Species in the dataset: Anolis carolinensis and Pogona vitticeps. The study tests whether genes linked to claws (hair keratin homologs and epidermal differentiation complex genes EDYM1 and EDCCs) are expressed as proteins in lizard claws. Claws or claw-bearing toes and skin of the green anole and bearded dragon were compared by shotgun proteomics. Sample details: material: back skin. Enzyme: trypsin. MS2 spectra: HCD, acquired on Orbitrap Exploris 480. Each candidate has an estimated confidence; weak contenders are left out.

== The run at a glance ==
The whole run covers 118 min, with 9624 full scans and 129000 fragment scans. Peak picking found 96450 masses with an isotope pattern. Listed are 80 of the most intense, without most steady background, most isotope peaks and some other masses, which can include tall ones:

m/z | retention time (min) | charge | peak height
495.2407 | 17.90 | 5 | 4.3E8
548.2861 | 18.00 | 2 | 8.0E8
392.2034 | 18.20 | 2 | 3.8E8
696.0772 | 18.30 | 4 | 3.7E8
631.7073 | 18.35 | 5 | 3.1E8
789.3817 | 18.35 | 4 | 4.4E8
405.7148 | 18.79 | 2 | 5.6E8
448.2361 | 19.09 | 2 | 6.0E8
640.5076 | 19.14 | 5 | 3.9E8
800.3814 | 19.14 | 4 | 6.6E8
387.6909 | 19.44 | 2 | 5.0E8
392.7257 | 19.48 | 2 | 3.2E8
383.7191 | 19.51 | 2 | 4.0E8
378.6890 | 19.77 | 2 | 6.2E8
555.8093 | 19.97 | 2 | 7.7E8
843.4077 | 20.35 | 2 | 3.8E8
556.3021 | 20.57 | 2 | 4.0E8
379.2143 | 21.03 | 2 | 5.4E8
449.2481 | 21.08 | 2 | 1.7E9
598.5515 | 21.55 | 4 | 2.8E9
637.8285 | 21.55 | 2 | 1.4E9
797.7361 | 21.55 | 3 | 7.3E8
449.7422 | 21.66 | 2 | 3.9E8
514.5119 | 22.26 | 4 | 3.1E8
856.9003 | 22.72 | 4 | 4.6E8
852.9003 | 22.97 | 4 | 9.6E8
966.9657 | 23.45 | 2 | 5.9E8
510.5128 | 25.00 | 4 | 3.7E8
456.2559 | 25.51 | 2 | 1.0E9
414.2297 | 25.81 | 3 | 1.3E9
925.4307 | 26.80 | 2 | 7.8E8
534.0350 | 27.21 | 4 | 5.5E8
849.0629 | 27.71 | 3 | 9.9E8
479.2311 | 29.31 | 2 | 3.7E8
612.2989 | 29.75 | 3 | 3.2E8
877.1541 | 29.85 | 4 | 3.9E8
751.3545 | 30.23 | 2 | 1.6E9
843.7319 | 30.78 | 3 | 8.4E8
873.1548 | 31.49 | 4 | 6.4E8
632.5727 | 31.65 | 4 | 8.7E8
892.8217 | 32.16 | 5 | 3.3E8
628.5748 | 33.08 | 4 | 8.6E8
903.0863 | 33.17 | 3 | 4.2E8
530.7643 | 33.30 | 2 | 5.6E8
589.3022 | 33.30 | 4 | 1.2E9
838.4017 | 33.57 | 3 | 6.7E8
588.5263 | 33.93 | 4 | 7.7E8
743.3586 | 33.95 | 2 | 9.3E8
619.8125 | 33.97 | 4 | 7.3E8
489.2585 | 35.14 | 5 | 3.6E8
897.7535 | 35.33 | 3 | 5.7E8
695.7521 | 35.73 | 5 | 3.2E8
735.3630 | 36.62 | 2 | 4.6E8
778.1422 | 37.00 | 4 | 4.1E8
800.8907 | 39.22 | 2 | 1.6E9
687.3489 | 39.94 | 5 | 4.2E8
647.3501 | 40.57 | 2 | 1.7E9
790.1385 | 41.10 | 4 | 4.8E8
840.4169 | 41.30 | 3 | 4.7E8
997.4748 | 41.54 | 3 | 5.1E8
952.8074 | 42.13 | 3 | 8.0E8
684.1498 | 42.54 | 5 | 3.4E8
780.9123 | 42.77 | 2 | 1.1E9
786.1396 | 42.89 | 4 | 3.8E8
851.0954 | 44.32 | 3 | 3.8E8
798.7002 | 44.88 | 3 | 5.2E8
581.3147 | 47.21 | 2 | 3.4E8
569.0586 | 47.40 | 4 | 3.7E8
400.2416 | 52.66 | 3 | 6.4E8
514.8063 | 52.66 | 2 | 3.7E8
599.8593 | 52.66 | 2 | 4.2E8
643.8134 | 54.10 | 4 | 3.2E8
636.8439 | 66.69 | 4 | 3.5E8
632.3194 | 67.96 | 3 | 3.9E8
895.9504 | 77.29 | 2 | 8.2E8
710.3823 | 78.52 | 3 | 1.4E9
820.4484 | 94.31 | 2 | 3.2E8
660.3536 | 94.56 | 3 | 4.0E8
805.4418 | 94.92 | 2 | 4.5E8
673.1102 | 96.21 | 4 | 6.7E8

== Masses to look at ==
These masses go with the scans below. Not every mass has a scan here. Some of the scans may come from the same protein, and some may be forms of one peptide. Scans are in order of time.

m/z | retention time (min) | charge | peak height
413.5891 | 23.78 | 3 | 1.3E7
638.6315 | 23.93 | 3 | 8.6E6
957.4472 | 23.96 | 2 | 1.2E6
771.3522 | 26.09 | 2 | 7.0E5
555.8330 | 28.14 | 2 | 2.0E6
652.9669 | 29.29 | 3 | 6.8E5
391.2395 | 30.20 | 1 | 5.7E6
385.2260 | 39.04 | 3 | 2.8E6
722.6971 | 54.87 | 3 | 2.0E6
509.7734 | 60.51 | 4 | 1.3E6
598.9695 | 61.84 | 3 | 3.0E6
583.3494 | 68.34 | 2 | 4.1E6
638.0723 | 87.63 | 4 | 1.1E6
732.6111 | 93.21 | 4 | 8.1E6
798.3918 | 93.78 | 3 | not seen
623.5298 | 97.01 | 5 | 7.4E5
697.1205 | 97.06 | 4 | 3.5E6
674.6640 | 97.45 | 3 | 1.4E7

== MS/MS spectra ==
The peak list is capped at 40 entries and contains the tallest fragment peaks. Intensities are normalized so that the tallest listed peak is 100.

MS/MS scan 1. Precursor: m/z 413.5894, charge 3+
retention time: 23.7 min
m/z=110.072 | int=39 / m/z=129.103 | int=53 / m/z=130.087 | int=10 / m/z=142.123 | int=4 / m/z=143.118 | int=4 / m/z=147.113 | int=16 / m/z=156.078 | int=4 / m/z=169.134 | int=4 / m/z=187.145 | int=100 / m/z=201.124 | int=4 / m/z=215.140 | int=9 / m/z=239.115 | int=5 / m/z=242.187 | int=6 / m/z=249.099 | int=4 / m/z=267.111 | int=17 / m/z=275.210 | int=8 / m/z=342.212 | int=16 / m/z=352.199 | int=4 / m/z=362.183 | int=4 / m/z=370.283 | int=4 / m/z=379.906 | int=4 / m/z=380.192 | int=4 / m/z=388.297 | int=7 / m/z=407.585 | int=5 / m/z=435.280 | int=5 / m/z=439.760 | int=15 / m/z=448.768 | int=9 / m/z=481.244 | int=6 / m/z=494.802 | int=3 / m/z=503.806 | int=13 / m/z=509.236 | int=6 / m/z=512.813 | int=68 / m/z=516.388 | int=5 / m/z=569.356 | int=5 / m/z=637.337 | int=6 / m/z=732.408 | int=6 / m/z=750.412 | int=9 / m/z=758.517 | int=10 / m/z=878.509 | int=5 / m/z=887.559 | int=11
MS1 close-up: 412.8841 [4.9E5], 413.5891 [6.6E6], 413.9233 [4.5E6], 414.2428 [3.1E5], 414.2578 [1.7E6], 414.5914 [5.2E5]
Peak identities:
m/z 147.11: y1 +K
m/z 275.21: y2 +K
m/z 388.30: y3 +L
m/z 516.39: y4 +K
m/z 758.52: y6 +LE
m/z 887.56: y7 +E
m/z 512.81: y8^2 +H
m/z 342.21: y8^3
m/z 569.36: y9^2 +I
m/z 379.91: y9^3
m/z 215.14: b2 +TI
m/z 352.20: b3 +H
m/z 481.24: b4 +E
m/z 129.10: y1-H2O
m/z 130.09: y1-NH3
m/z 370.28: y3-H2O
m/z 435.28: y7-H2O^2
m/z 503.81: y8-H2O^2
m/z 187.15: a2
m/z 407.59: precursor-H2O^3
m/z 239.12: internal HE-CO
m/z 242.19: internal KL
m/z 249.10: internal HE-H2O
m/z 267.11: internal HE
m/z 362.18: internal IHE-H2O
m/z 380.19: internal IHE
m/z 509.24: internal HELE
m/z 110.07: immonium H
Top candidate: TIHELEKLKK - very strong, 99%

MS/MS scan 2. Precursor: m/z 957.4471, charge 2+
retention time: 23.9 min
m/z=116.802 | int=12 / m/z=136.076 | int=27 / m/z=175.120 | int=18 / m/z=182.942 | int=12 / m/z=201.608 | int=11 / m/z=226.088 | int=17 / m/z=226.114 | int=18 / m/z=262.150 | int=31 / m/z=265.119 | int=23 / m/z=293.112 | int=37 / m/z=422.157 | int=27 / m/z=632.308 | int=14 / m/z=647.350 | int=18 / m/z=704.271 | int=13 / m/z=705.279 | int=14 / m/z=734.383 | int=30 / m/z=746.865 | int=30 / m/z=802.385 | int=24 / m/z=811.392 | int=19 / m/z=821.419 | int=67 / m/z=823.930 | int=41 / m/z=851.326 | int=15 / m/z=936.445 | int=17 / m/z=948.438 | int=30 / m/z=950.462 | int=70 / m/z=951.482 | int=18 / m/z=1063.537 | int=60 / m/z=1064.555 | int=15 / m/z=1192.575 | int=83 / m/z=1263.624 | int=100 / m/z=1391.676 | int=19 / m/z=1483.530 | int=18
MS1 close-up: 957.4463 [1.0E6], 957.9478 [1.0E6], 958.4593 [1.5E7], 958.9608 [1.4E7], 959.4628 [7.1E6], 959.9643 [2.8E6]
Peak identities:
m/z 175.12: y1 +R
m/z 262.15: y2 +S
m/z 647.35: y5 +QKE
m/z 734.38: y6 +S
m/z 821.42: y7 +S
m/z 950.46: y8 +E
m/z 1063.54: y9 +L
m/z 1192.58: y10 +E
m/z 1263.62: y11 +A
m/z 632.31: y11^2
m/z 1391.68: y12 +Q
m/z 746.87: y13^2 +T
m/z 811.39: y14^2 +E
m/z 293.11: b2 +YE
m/z 422.16: b3 +E
m/z 851.33: b7
m/z 802.39: y14-H2O^2
m/z 705.28: b6-NH3
m/z 265.12: a2
m/z 948.44: precursor-H2O^2
m/z 136.08: immonium Y
Top candidate: YEETQAELESSQKESR - very strong, 99%

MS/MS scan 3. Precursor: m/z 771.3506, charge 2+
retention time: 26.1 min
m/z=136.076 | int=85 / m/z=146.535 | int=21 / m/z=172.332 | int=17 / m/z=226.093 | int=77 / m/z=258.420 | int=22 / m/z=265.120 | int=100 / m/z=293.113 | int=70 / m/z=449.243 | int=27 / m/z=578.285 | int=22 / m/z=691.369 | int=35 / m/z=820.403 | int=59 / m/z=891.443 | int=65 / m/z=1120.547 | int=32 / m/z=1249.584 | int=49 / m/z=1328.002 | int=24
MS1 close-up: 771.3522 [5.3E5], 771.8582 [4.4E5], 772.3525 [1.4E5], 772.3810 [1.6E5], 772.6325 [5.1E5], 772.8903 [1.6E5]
Peak identities:
m/z 449.24: y4
m/z 578.29: y5 +E
m/z 691.37: y6 +L
m/z 820.40: y7 +E
m/z 891.44: y8 +A
m/z 1120.55: y10 +TQ
m/z 1249.58: y11 +E
m/z 293.11: b2 +YE
m/z 265.12: a2
m/z 136.08: immonium Y
Top candidate: YEETQAELESSQK - strong, 90%

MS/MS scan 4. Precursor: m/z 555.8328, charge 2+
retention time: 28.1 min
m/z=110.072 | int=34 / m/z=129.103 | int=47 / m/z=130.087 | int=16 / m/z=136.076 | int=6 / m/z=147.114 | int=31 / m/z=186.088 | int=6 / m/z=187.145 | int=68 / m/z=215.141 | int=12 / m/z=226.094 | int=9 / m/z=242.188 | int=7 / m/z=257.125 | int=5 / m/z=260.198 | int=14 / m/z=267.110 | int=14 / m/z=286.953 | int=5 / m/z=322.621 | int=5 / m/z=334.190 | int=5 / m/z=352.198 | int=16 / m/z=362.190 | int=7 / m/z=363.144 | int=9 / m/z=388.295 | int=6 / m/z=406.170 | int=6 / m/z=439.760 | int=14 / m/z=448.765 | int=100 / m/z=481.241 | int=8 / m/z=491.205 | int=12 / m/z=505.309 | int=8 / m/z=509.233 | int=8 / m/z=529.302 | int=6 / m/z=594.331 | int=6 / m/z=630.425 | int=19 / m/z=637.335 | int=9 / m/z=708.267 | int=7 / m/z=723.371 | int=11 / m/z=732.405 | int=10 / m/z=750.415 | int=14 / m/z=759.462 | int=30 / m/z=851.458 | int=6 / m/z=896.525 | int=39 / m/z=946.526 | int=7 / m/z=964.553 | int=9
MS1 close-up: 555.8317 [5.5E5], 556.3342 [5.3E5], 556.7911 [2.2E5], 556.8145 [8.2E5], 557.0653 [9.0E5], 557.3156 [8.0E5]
Against scan 1, the neutral mass is about 128.10 Da lighter. Recurring here: scan 1's b2, b3, b4 and y1. Shifted by that mass, divided by the ion's charge: scan 1's y3 to 260.20 (y2 here), y4 to 388.30 (y3 here), y6 to 630.43 (y5 here), y7 to 759.46 (y6 here), y8^2 to 448.77 (y7^2 here).
Peak identities:
m/z 147.11: y1 +K
m/z 260.20: y2 +L
m/z 388.30: y3 +K
m/z 630.43: y5 +LE
m/z 759.46: y6 +E
m/z 896.53: y7 +H
m/z 448.77: y7^2
m/z 505.31: y8^2 +I
m/z 215.14: b2 +TI
m/z 352.20: b3 +H
m/z 481.24: b4 +E
m/z 594.33: b5 +L
m/z 723.37: b6 +E
m/z 362.19: b6^2
m/z 851.46: b7 +K
m/z 964.55: b8 +L
m/z 129.10: y1-H2O
m/z 130.09: y1-NH3
m/z 242.19: y2-H2O
m/z 439.76: y7-H2O^2
m/z 334.19: b3-H2O
m/z 946.53: b8-H2O
m/z 187.15: a2
m/z 267.11: internal HE
m/z 110.07: immonium H
Top candidate: TIHELEKLK - very strong, 99%

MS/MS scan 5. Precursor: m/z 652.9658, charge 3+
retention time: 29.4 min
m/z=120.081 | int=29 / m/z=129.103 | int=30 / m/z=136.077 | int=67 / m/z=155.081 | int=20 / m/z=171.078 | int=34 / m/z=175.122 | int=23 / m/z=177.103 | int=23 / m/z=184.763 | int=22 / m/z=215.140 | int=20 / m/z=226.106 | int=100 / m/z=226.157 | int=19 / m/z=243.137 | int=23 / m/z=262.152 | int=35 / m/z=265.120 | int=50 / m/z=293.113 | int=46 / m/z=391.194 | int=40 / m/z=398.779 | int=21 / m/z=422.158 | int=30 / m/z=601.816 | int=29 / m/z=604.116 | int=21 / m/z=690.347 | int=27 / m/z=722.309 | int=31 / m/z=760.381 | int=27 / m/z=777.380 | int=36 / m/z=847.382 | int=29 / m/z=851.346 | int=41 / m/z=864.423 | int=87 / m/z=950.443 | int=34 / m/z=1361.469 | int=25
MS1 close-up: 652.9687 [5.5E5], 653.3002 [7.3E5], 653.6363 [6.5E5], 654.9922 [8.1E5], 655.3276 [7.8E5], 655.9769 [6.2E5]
Against scan 2, this peptide measures about 43.00 Da heavier. The peaks in common include that scan's b2, b3, b7, y1 and y2. Shifted by that mass: that scan's y5 to 690.35, y6 to 777.38, y7 to 864.42.
Peak identities:
m/z 175.12: y1 +R
m/z 262.15: y2 +S
m/z 391.19: y3 +E
m/z 690.35: y5 +QK(+43.01)
m/z 777.38: y6 +S
m/z 864.42: y7 +S
m/z 293.11: b2 +YE
m/z 422.16: b3 +E
m/z 722.31: b6 +TQA
m/z 851.35: b7 +E
m/z 847.38: y7-NH3
m/z 265.12: a2
m/z 215.14: internal EL-CO
m/z 243.14: internal EL
m/z 136.08: immonium Y
Top candidate: YEETQAELESSQK(+43.01)ESR - strong, 90%

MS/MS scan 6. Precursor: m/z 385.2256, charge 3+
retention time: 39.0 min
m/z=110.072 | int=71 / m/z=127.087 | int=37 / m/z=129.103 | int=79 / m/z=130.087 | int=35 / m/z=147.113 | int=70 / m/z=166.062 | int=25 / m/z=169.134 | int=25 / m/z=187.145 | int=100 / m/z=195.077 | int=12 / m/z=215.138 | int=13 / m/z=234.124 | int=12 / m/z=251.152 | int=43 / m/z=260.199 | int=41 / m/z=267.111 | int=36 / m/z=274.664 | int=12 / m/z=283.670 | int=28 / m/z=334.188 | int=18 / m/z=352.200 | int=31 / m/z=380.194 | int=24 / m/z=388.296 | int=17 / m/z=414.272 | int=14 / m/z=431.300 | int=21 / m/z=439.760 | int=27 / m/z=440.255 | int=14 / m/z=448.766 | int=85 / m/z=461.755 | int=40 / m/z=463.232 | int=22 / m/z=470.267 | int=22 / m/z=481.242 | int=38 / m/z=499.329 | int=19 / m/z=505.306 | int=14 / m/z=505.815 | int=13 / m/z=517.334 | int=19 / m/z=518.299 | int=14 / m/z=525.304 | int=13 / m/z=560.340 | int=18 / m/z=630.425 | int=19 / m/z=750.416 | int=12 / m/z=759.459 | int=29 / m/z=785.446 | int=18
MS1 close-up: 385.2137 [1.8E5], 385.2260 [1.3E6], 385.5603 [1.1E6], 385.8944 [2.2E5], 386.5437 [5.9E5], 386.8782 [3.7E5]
Relative to scan 4, this peptide measures about 43.00 Da heavier. Recurring here: that scan's b2, b3, b4, y1 and y2. Moved by the same mass, divided by the ion's charge: scan 4's y3 to 431.30, y7^2 to 470.27.
Peak identities:
m/z 147.11: y1 +K
m/z 260.20: y2 +L
m/z 431.30: y3 +K(+43.01)
m/z 560.34: y4 +E
m/z 470.27: y7^2 +HEL
m/z 215.14: b2 +TI
m/z 352.20: b3 +H
m/z 481.24: b4 +E
m/z 129.10: y1-H2O
m/z 130.09: y1-NH3
m/z 414.27: y3-NH3
m/z 785.45: y6-NH3
m/z 461.76: y7-NH3^2
m/z 518.30: y8-NH3^2
m/z 334.19: b3-H2O
m/z 463.23: b4-H2O
m/z 187.15: a2
m/z 251.15: internal IH
m/z 267.11: internal HE
m/z 380.19: internal IHE
m/z 110.07: immonium H
Top candidate: TIHELEK(+43.01)LK - strong, 85%; else something else - very weak, 15%

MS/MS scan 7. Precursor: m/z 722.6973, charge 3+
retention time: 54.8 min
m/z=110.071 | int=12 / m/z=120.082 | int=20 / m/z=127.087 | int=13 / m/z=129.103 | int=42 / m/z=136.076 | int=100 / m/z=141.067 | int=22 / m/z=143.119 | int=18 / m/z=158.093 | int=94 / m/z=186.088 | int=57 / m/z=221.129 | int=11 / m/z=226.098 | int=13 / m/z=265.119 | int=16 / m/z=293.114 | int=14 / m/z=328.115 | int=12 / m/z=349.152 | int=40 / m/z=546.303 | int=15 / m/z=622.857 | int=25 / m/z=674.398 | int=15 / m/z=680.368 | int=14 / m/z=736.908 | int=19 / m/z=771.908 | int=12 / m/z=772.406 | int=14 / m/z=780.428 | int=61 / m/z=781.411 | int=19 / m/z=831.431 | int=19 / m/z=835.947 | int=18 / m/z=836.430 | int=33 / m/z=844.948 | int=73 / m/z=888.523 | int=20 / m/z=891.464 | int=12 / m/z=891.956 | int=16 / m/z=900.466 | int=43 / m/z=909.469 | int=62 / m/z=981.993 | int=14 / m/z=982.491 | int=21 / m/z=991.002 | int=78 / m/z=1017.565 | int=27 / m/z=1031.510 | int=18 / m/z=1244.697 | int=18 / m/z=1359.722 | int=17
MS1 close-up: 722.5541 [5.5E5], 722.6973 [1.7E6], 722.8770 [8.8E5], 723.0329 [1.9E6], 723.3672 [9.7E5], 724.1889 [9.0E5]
Peak identities:
m/z 546.30: y4
m/z 674.40: y5 +K
m/z 888.52: y7 +TI
m/z 1017.57: y8 +E
m/z 1244.70: y10 +NL
m/z 622.86: y10^2
m/z 1359.72: y11 +D
m/z 680.37: y11^2
m/z 736.91: y12^2 +L
m/z 780.43: y13^2 +S
m/z 844.95: y14^2 +E
m/z 909.47: y15^2 +E
m/z 991.00: y16^2 +Y
m/z 186.09: b2 +NA
m/z 349.15: b3 +Y
m/z 129.10: y1-H2O
m/z 771.91: y13-NH3^2
m/z 835.95: y14-H2O^2
m/z 836.43: y14-NH3^2
m/z 900.47: y15-H2O^2
m/z 981.99: y16-H2O^2
m/z 982.49: y16-NH3^2
m/z 158.09: a2
m/z 265.12: internal YE-CO
m/z 293.11: internal YE
m/z 136.08: immonium Y
m/z 772.41: y13-NH3^2+i
Top candidate: NAYEESLDNLETIKRENK - weak, 50%; else NAYEESLDNLETLKRENK - weak, 50%

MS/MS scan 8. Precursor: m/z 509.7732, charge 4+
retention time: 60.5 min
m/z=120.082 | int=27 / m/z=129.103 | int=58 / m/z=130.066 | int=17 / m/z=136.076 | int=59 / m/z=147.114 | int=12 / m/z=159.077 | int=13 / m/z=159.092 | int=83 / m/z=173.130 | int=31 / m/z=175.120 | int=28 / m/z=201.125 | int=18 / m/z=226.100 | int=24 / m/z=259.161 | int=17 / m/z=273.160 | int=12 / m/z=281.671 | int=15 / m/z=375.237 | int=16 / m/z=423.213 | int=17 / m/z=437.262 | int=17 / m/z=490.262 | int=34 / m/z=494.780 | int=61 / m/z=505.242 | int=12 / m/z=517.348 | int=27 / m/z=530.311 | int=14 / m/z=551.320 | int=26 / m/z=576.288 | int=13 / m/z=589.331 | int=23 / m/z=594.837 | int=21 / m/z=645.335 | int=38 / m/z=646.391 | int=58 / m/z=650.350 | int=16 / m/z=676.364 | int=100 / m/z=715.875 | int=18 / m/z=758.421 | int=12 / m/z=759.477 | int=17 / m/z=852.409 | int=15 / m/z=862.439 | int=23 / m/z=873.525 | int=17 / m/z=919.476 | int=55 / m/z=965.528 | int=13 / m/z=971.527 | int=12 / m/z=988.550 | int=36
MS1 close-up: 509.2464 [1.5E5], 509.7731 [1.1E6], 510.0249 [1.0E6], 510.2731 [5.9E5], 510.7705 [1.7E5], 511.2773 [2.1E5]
Peak identities:
m/z 175.12: y1 +R
m/z 517.35: y4 +TIK
m/z 646.39: y5 +E
m/z 759.48: y6 +L
m/z 873.53: y7 +N
m/z 437.26: y7^2
m/z 988.55: y8 +D
m/z 494.78: y8^2
m/z 551.32: y9^2 +L
m/z 594.84: y10^2 +S
m/z 971.53: y8-NH3
m/z 650.35: y11-H2O^2
m/z 136.08: immonium Y
Top candidate: LKNAYEESLDNLETIKR - weak, 50%; else LKNAYEESLDNLETLKR - weak, 50%

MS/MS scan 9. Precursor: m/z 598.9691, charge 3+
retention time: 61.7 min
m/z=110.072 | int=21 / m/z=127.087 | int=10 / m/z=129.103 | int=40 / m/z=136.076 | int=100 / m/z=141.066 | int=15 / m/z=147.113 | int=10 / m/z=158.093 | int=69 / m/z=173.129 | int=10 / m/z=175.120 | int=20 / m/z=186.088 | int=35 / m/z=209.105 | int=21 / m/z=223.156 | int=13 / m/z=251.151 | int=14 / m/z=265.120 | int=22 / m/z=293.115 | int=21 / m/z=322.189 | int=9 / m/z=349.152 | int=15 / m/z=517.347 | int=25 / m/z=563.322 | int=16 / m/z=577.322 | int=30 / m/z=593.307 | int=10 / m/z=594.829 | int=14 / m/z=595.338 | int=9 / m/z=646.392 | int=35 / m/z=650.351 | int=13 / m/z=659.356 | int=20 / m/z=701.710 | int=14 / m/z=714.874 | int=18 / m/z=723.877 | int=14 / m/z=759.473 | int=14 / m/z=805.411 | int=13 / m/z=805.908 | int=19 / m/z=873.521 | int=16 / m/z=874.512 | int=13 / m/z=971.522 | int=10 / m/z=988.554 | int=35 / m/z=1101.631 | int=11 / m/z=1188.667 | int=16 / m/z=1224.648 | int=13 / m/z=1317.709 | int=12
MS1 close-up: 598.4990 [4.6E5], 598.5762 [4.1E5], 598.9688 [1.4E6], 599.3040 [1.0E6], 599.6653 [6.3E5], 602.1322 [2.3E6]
Peak identities:
m/z 175.12: y1 +R
m/z 517.35: y4 +TIK
m/z 646.39: y5 +E
m/z 759.47: y6 +L
m/z 873.52: y7 +N
m/z 988.55: y8 +D
m/z 1101.63: y9 +L
m/z 1188.67: y10 +S
m/z 594.83: y10^2
m/z 1317.71: y11 +E
m/z 659.36: y11^2
m/z 723.88: y12^2 +E
m/z 805.41: y13^2 +Y
m/z 186.09: b2 +NA
m/z 349.15: b3 +Y
m/z 971.52: y8-NH3
m/z 650.35: y11-H2O^2
m/z 714.87: y12-H2O^2
m/z 158.09: a2
m/z 265.12: internal YE-CO
m/z 293.12: internal YE
m/z 136.08: immonium Y
m/z 805.91: y13^2+i
Top candidate: NAYEESLDNLETIKR - weak, 50%; else NAYEESLDNLETLKR - weak, 50%

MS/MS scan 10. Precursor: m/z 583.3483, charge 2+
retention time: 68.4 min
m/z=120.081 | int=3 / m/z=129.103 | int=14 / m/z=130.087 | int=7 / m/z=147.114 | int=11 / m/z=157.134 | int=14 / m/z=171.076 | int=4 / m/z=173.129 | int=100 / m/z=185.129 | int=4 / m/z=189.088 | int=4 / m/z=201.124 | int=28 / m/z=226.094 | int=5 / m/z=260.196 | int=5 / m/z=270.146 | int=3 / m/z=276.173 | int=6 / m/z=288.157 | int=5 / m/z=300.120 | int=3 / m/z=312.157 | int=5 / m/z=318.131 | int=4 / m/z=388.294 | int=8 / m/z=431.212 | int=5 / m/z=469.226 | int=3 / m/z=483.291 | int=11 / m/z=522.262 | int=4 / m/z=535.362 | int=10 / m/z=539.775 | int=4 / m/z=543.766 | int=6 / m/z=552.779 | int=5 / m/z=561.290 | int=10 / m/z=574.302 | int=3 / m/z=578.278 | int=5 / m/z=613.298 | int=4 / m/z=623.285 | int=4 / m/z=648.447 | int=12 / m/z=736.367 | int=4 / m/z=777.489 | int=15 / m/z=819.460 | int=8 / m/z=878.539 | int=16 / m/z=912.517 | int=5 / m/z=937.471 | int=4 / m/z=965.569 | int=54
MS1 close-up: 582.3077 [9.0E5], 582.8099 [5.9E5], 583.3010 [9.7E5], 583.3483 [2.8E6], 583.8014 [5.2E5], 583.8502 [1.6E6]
Peak identities:
m/z 147.11: y1 +K
m/z 260.20: y2 +L
m/z 388.29: y3 +K
m/z 535.36: y4 +F
m/z 648.45: y5 +L
m/z 777.49: y6 +E
m/z 878.54: y7 +T
m/z 965.57: y8 +S
m/z 483.29: y8^2
m/z 201.12: b2 +SL
m/z 288.16: b3 +S
m/z 129.10: y1-H2O
m/z 130.09: y1-NH3
m/z 270.15: b3-H2O
m/z 173.13: a2
m/z 171.08: internal ST-H2O
m/z 189.09: internal ST
m/z 276.17: internal FK
m/z 300.12: internal STE-H2O
m/z 318.13: internal STE
m/z 120.08: immonium F
Top candidate: SLSTELFKLK - very strong, 99%

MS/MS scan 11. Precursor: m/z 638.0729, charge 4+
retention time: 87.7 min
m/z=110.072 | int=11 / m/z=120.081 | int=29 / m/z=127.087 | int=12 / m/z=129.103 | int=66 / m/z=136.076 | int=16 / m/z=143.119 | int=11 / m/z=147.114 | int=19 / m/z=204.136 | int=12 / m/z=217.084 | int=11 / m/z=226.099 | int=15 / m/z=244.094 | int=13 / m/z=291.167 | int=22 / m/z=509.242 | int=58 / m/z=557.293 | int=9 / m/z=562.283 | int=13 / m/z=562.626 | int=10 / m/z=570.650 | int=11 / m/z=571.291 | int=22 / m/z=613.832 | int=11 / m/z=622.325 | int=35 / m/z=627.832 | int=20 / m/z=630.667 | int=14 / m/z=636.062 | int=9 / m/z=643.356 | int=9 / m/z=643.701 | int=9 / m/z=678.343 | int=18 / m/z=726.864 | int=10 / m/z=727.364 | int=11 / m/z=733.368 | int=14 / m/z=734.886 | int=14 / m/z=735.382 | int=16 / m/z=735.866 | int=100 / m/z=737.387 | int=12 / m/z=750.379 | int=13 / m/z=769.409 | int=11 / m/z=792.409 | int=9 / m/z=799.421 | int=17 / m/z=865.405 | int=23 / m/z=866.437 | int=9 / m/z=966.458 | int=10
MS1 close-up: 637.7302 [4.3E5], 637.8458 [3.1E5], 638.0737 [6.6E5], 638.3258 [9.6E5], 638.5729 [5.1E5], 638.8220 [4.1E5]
Peak identities:
m/z 147.11: y1 +K
m/z 204.14: y2 +G
m/z 291.17: y3 +S
m/z 509.24: y5 +SM
m/z 622.33: y6 +I
m/z 750.38: y7 +Q
m/z 865.41: y8 +D
m/z 966.46: y9 +T
m/z 571.29: b9^2
m/z 627.83: b10^2 +I
m/z 678.34: b11^2 +T
m/z 735.87: b12^2 +D
m/z 792.41: b13^2 +L
m/z 562.28: b14^3 +T
m/z 129.10: y1-H2O
m/z 733.37: y7-NH3
m/z 866.44: b7-NH3
m/z 726.86: b12-H2O^2
m/z 217.08: internal TD
m/z 244.09: internal EN
m/z 727.36: b12-H2O^2+i
Top candidate: RENKNLQEEITDLTDQISMSGK - very strong, 99%

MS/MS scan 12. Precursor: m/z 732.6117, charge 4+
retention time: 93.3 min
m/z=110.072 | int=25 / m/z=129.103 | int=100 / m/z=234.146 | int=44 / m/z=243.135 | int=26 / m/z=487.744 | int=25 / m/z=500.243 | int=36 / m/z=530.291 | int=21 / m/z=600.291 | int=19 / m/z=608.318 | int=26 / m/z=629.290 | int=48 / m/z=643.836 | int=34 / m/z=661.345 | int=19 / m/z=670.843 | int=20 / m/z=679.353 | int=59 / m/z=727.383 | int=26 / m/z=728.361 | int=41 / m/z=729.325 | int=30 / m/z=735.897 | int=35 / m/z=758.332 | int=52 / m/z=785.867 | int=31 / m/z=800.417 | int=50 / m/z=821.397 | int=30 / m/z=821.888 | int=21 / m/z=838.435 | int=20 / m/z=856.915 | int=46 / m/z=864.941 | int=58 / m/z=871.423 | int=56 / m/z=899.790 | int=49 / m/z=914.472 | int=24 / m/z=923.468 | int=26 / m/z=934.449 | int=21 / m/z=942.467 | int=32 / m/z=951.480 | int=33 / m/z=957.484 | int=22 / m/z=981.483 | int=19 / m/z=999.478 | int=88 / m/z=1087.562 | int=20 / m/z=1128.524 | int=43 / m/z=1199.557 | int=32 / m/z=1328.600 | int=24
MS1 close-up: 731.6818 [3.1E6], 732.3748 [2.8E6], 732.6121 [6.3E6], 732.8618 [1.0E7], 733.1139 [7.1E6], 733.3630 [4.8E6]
Peak identities:
m/z 234.15: y2 +SK
m/z 629.29: y5 +HEE
m/z 758.33: y6 +E
m/z 871.42: y7 +L
m/z 942.47: y8 +A
m/z 999.48: y9 +G
m/z 500.24: y9^2
m/z 1128.52: y10 +E
m/z 1199.56: y11 +A
m/z 600.29: y11^2
m/z 1328.60: y12 +E
m/z 729.33: y13^2 +E
m/z 785.87: y14^2 +L
m/z 821.40: y15^2 +A
m/z 856.92: y16^2 +A
m/z 487.74: b9^2
m/z 1087.56: b10 +I
m/z 608.32: b11^2 +Q
m/z 643.84: b12^2 +A
m/z 679.35: b13^2 +A
m/z 735.90: b14^2 +L
m/z 800.42: b15^2 +E
m/z 864.94: b16^2 +E
m/z 129.10: y1-H2O
m/z 670.84: b13-NH3^2
m/z 727.38: b14-NH3^2
m/z 728.36: precursor-NH3^4
m/z 243.14: internal LE
m/z 110.07: immonium H
Top candidate: KGLESEKSDIQAALEEAEGALEHEESK - very strong, 99%

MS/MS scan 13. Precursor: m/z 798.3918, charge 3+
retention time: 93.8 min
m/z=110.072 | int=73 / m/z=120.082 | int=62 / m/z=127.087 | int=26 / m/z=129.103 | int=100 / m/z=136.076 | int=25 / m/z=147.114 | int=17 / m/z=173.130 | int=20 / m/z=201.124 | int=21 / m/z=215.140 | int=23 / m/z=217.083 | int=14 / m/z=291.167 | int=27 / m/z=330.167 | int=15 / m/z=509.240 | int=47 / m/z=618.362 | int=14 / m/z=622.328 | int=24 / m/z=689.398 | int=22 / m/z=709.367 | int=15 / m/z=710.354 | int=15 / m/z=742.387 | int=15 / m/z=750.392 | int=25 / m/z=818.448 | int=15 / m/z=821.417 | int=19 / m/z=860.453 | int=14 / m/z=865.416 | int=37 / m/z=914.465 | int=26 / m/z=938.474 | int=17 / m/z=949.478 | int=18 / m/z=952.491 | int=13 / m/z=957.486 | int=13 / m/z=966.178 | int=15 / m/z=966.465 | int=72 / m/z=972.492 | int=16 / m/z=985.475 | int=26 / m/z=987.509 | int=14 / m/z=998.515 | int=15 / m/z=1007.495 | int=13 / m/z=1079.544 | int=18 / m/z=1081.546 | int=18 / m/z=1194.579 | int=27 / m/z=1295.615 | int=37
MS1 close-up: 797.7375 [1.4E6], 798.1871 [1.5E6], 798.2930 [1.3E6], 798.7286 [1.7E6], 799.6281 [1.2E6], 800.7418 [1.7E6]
Relative to scan 11, the neutral mass is about 156.11 Da lighter. Recurring here: scan 11's y1, y3, y5, y6, y7, y8 and y9.
Peak identities:
m/z 147.11: y1 +K
m/z 291.17: y3 +SG
m/z 509.24: y5 +SM
m/z 622.33: y6 +I
m/z 750.39: y7 +Q
m/z 865.42: y8 +D
m/z 966.47: y9 +T
m/z 1079.54: y10 +L
m/z 1194.58: y11 +D
m/z 1295.62: y12 +T
m/z 985.48: b8
m/z 129.10: y1-H2O
m/z 709.37: b6-H2O
m/z 710.35: b6-NH3
m/z 1081.55: b9-NH3
m/z 330.17: internal ITD
Top candidate: ENKNLQEEITDLTDQISMSGK - very strong, 99%

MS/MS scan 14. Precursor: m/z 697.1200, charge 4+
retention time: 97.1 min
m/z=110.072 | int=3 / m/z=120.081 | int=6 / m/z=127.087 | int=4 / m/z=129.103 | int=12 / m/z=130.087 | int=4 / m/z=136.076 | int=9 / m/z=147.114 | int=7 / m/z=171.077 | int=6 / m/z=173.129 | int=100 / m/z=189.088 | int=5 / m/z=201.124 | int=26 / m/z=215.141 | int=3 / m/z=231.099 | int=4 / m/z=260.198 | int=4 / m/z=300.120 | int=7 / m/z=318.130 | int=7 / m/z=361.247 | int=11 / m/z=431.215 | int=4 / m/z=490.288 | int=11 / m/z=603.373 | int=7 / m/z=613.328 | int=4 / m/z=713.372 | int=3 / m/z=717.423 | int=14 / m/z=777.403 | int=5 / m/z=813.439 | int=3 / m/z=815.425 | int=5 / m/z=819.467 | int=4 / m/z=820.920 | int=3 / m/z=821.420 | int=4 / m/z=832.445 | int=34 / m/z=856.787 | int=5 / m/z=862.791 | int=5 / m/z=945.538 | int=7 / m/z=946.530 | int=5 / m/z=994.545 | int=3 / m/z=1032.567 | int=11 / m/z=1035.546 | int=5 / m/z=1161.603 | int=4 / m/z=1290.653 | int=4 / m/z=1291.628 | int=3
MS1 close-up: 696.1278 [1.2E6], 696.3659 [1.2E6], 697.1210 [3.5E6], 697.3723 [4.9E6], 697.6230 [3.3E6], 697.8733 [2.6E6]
Peak identities:
m/z 147.11: y1 +K
m/z 260.20: y2 +I
m/z 361.25: y3 +T
m/z 490.29: y4 +E
m/z 603.37: y5 +L
m/z 717.42: y6 +N
m/z 832.45: y7 +D
m/z 945.54: y8 +L
m/z 1032.57: y9 +S
m/z 1161.60: y10 +E
m/z 1290.65: y11 +E
m/z 201.12: b2 +SL
m/z 129.10: y1-H2O
m/z 130.09: y1-NH3
m/z 815.43: y7-NH3
m/z 613.33: b6-H2O
m/z 173.13: a2
m/z 171.08: internal ST-H2O
m/z 189.09: internal ST
m/z 215.14: internal TI
m/z 231.10: internal TE
m/z 300.12: internal STE-H2O
m/z 318.13: internal STE
m/z 431.22: internal LSTE
m/z 120.08: immonium F
m/z 136.08: immonium Y
Top candidate: SLSTELFKLKNAYEESLDNLETIK - weak, 50%; else SLSTELFKLKNAYEESLDNLETLK - weak, 50%

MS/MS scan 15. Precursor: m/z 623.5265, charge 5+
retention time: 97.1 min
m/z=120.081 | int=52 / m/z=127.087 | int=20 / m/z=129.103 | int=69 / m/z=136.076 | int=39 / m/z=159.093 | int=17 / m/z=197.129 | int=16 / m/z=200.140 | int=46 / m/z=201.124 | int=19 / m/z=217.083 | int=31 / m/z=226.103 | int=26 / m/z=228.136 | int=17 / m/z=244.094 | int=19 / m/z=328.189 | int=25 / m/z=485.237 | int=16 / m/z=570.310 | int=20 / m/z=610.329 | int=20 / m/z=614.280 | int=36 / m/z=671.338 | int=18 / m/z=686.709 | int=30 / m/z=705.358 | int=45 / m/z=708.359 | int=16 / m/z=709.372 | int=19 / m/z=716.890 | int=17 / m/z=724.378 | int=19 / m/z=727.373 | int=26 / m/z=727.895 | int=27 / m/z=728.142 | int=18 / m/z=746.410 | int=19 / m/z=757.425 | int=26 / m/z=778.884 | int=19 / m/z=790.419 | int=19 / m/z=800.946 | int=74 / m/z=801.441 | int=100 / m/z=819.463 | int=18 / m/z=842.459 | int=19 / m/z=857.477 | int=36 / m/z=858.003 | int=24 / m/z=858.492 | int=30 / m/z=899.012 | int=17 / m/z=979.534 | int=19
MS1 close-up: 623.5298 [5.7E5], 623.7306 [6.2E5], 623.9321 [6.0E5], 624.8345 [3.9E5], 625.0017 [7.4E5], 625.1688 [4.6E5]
Peak identities:
m/z 757.43: y13^2
m/z 800.95: y14^2 +S
m/z 857.48: y15^2 +I
m/z 686.71: y18^3 +TDQ
m/z 228.14: b2 +NL
m/z 485.24: b4 +QE
m/z 614.28: b5 +E
m/z 727.37: b6 +I
m/z 129.10: y1-H2O
m/z 200.14: a2
m/z 801.44: y14^2+i
Top candidate: NLQEEITDLTDQISMSGKTIHELEKLK - strong, 90%

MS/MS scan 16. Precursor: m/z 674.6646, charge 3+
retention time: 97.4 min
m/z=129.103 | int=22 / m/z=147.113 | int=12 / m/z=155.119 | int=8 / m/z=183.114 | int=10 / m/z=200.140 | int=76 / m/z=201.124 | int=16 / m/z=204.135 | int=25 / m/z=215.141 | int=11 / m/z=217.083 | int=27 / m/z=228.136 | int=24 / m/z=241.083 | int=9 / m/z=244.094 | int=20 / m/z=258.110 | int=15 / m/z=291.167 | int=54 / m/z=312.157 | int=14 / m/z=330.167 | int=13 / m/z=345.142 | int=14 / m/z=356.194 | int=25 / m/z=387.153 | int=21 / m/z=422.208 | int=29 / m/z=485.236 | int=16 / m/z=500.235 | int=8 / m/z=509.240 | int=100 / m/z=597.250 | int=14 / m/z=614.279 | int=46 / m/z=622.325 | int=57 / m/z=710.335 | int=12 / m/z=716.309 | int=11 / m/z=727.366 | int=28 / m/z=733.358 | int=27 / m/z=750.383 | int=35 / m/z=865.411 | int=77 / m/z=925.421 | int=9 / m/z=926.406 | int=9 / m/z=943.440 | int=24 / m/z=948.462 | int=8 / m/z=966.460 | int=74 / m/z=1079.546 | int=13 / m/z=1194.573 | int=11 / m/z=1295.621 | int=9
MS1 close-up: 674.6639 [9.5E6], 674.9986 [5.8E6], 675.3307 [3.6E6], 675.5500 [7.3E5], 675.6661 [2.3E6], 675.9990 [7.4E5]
Relative to scan 13, this peptide measures about 371.18 Da lighter. The peaks in common include scan 13's y5, y6, y7, y8, y9, y10, y11 and y12. Shifted by that mass: scan 13's b8 to 614.28 (b5 here).
Peak identities:
m/z 147.11: y1 +K
m/z 204.14: y2 +G
m/z 291.17: y3 +S
m/z 422.21: y4 +M
m/z 509.24: y5 +S
m/z 622.33: y6 +I
m/z 750.38: y7 +Q
m/z 865.41: y8 +D
m/z 966.46: y9 +T
m/z 1079.55: y10 +L
m/z 1194.57: y11 +D
m/z 1295.62: y12 +T
m/z 228.14: b2 +NL
m/z 356.19: b3 +Q
m/z 485.24: b4 +E
m/z 614.28: b5 +E
m/z 727.37: b6 +I
m/z 943.44: b8 +TD
m/z 129.10: y1-H2O
m/z 733.36: y7-NH3
m/z 597.25: b5-NH3
m/z 710.34: b6-NH3
m/z 925.42: b8-H2O
m/z 926.41: b8-NH3
m/z 200.14: a2
m/z 183.11: internal IS-H2O
m/z 201.12: internal IS
m/z 215.14: internal IT
m/z 217.08: internal TD
m/z 244.09: internal DQ
m/z 258.11: internal QE
m/z 312.16: internal ITD-H2O
m/z 330.17: internal ITD
m/z 345.14: internal TDQ
m/z 387.15: internal QEE
m/z 500.24: internal LQEE
Top candidate: NLQEEITDLTDQISMSGK - very strong, 99%

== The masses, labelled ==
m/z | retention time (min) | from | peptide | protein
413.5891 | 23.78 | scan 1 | TIHELEKLKK | MYH7B
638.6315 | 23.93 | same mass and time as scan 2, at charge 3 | YEETQAELESSQKESR | MYH7B
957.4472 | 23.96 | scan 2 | YEETQAELESSQKESR | MYH7B
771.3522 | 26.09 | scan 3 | YEETQAELESSQK | MYH7B
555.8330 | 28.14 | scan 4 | TIHELEKLK | MYH7B
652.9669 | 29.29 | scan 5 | YEETQAELESSQK(+43.01)ESR | MYH7B
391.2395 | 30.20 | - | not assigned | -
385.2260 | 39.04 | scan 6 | TIHELEK(+43.01)LK | MYH7B
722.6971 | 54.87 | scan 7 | NAYEESLDNLETIKRENK (I or L uncertain) | MYH7B
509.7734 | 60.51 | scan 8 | LKNAYEESLDNLETIKR (I or L uncertain) | MYH7B
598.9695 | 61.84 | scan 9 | NAYEESLDNLETIKR (I or L uncertain) | MYH7B
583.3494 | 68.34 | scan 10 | SLSTELFKLK | MYH7B
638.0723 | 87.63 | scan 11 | RENKNLQEEITDLTDQISMSGK | MYH7B
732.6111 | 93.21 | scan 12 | KGLESEKSDIQAALEEAEGALEHEESK | MYH7B
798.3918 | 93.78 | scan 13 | ENKNLQEEITDLTDQISMSGK | MYH7B
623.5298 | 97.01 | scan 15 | NLQEEITDLTDQISMSGKTIHELEKLK | MYH7B
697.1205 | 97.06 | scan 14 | SLSTELFKLKNAYEESLDNLETIK (I or L uncertain) | MYH7B
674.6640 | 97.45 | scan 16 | NLQEEITDLTDQISMSGK | MYH7B

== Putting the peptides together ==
- Scans 1, 2, 3, 4, 5, 6, 7, 8, 9, 10, 11, 12, 13, 14, 15 and 16: 14 peptides of LOW QUALITY PROTEIN: myosin-7B (MYH7B, A0ABM5G4M9). These scans cover residues 1473-1570 of its 1947 residues.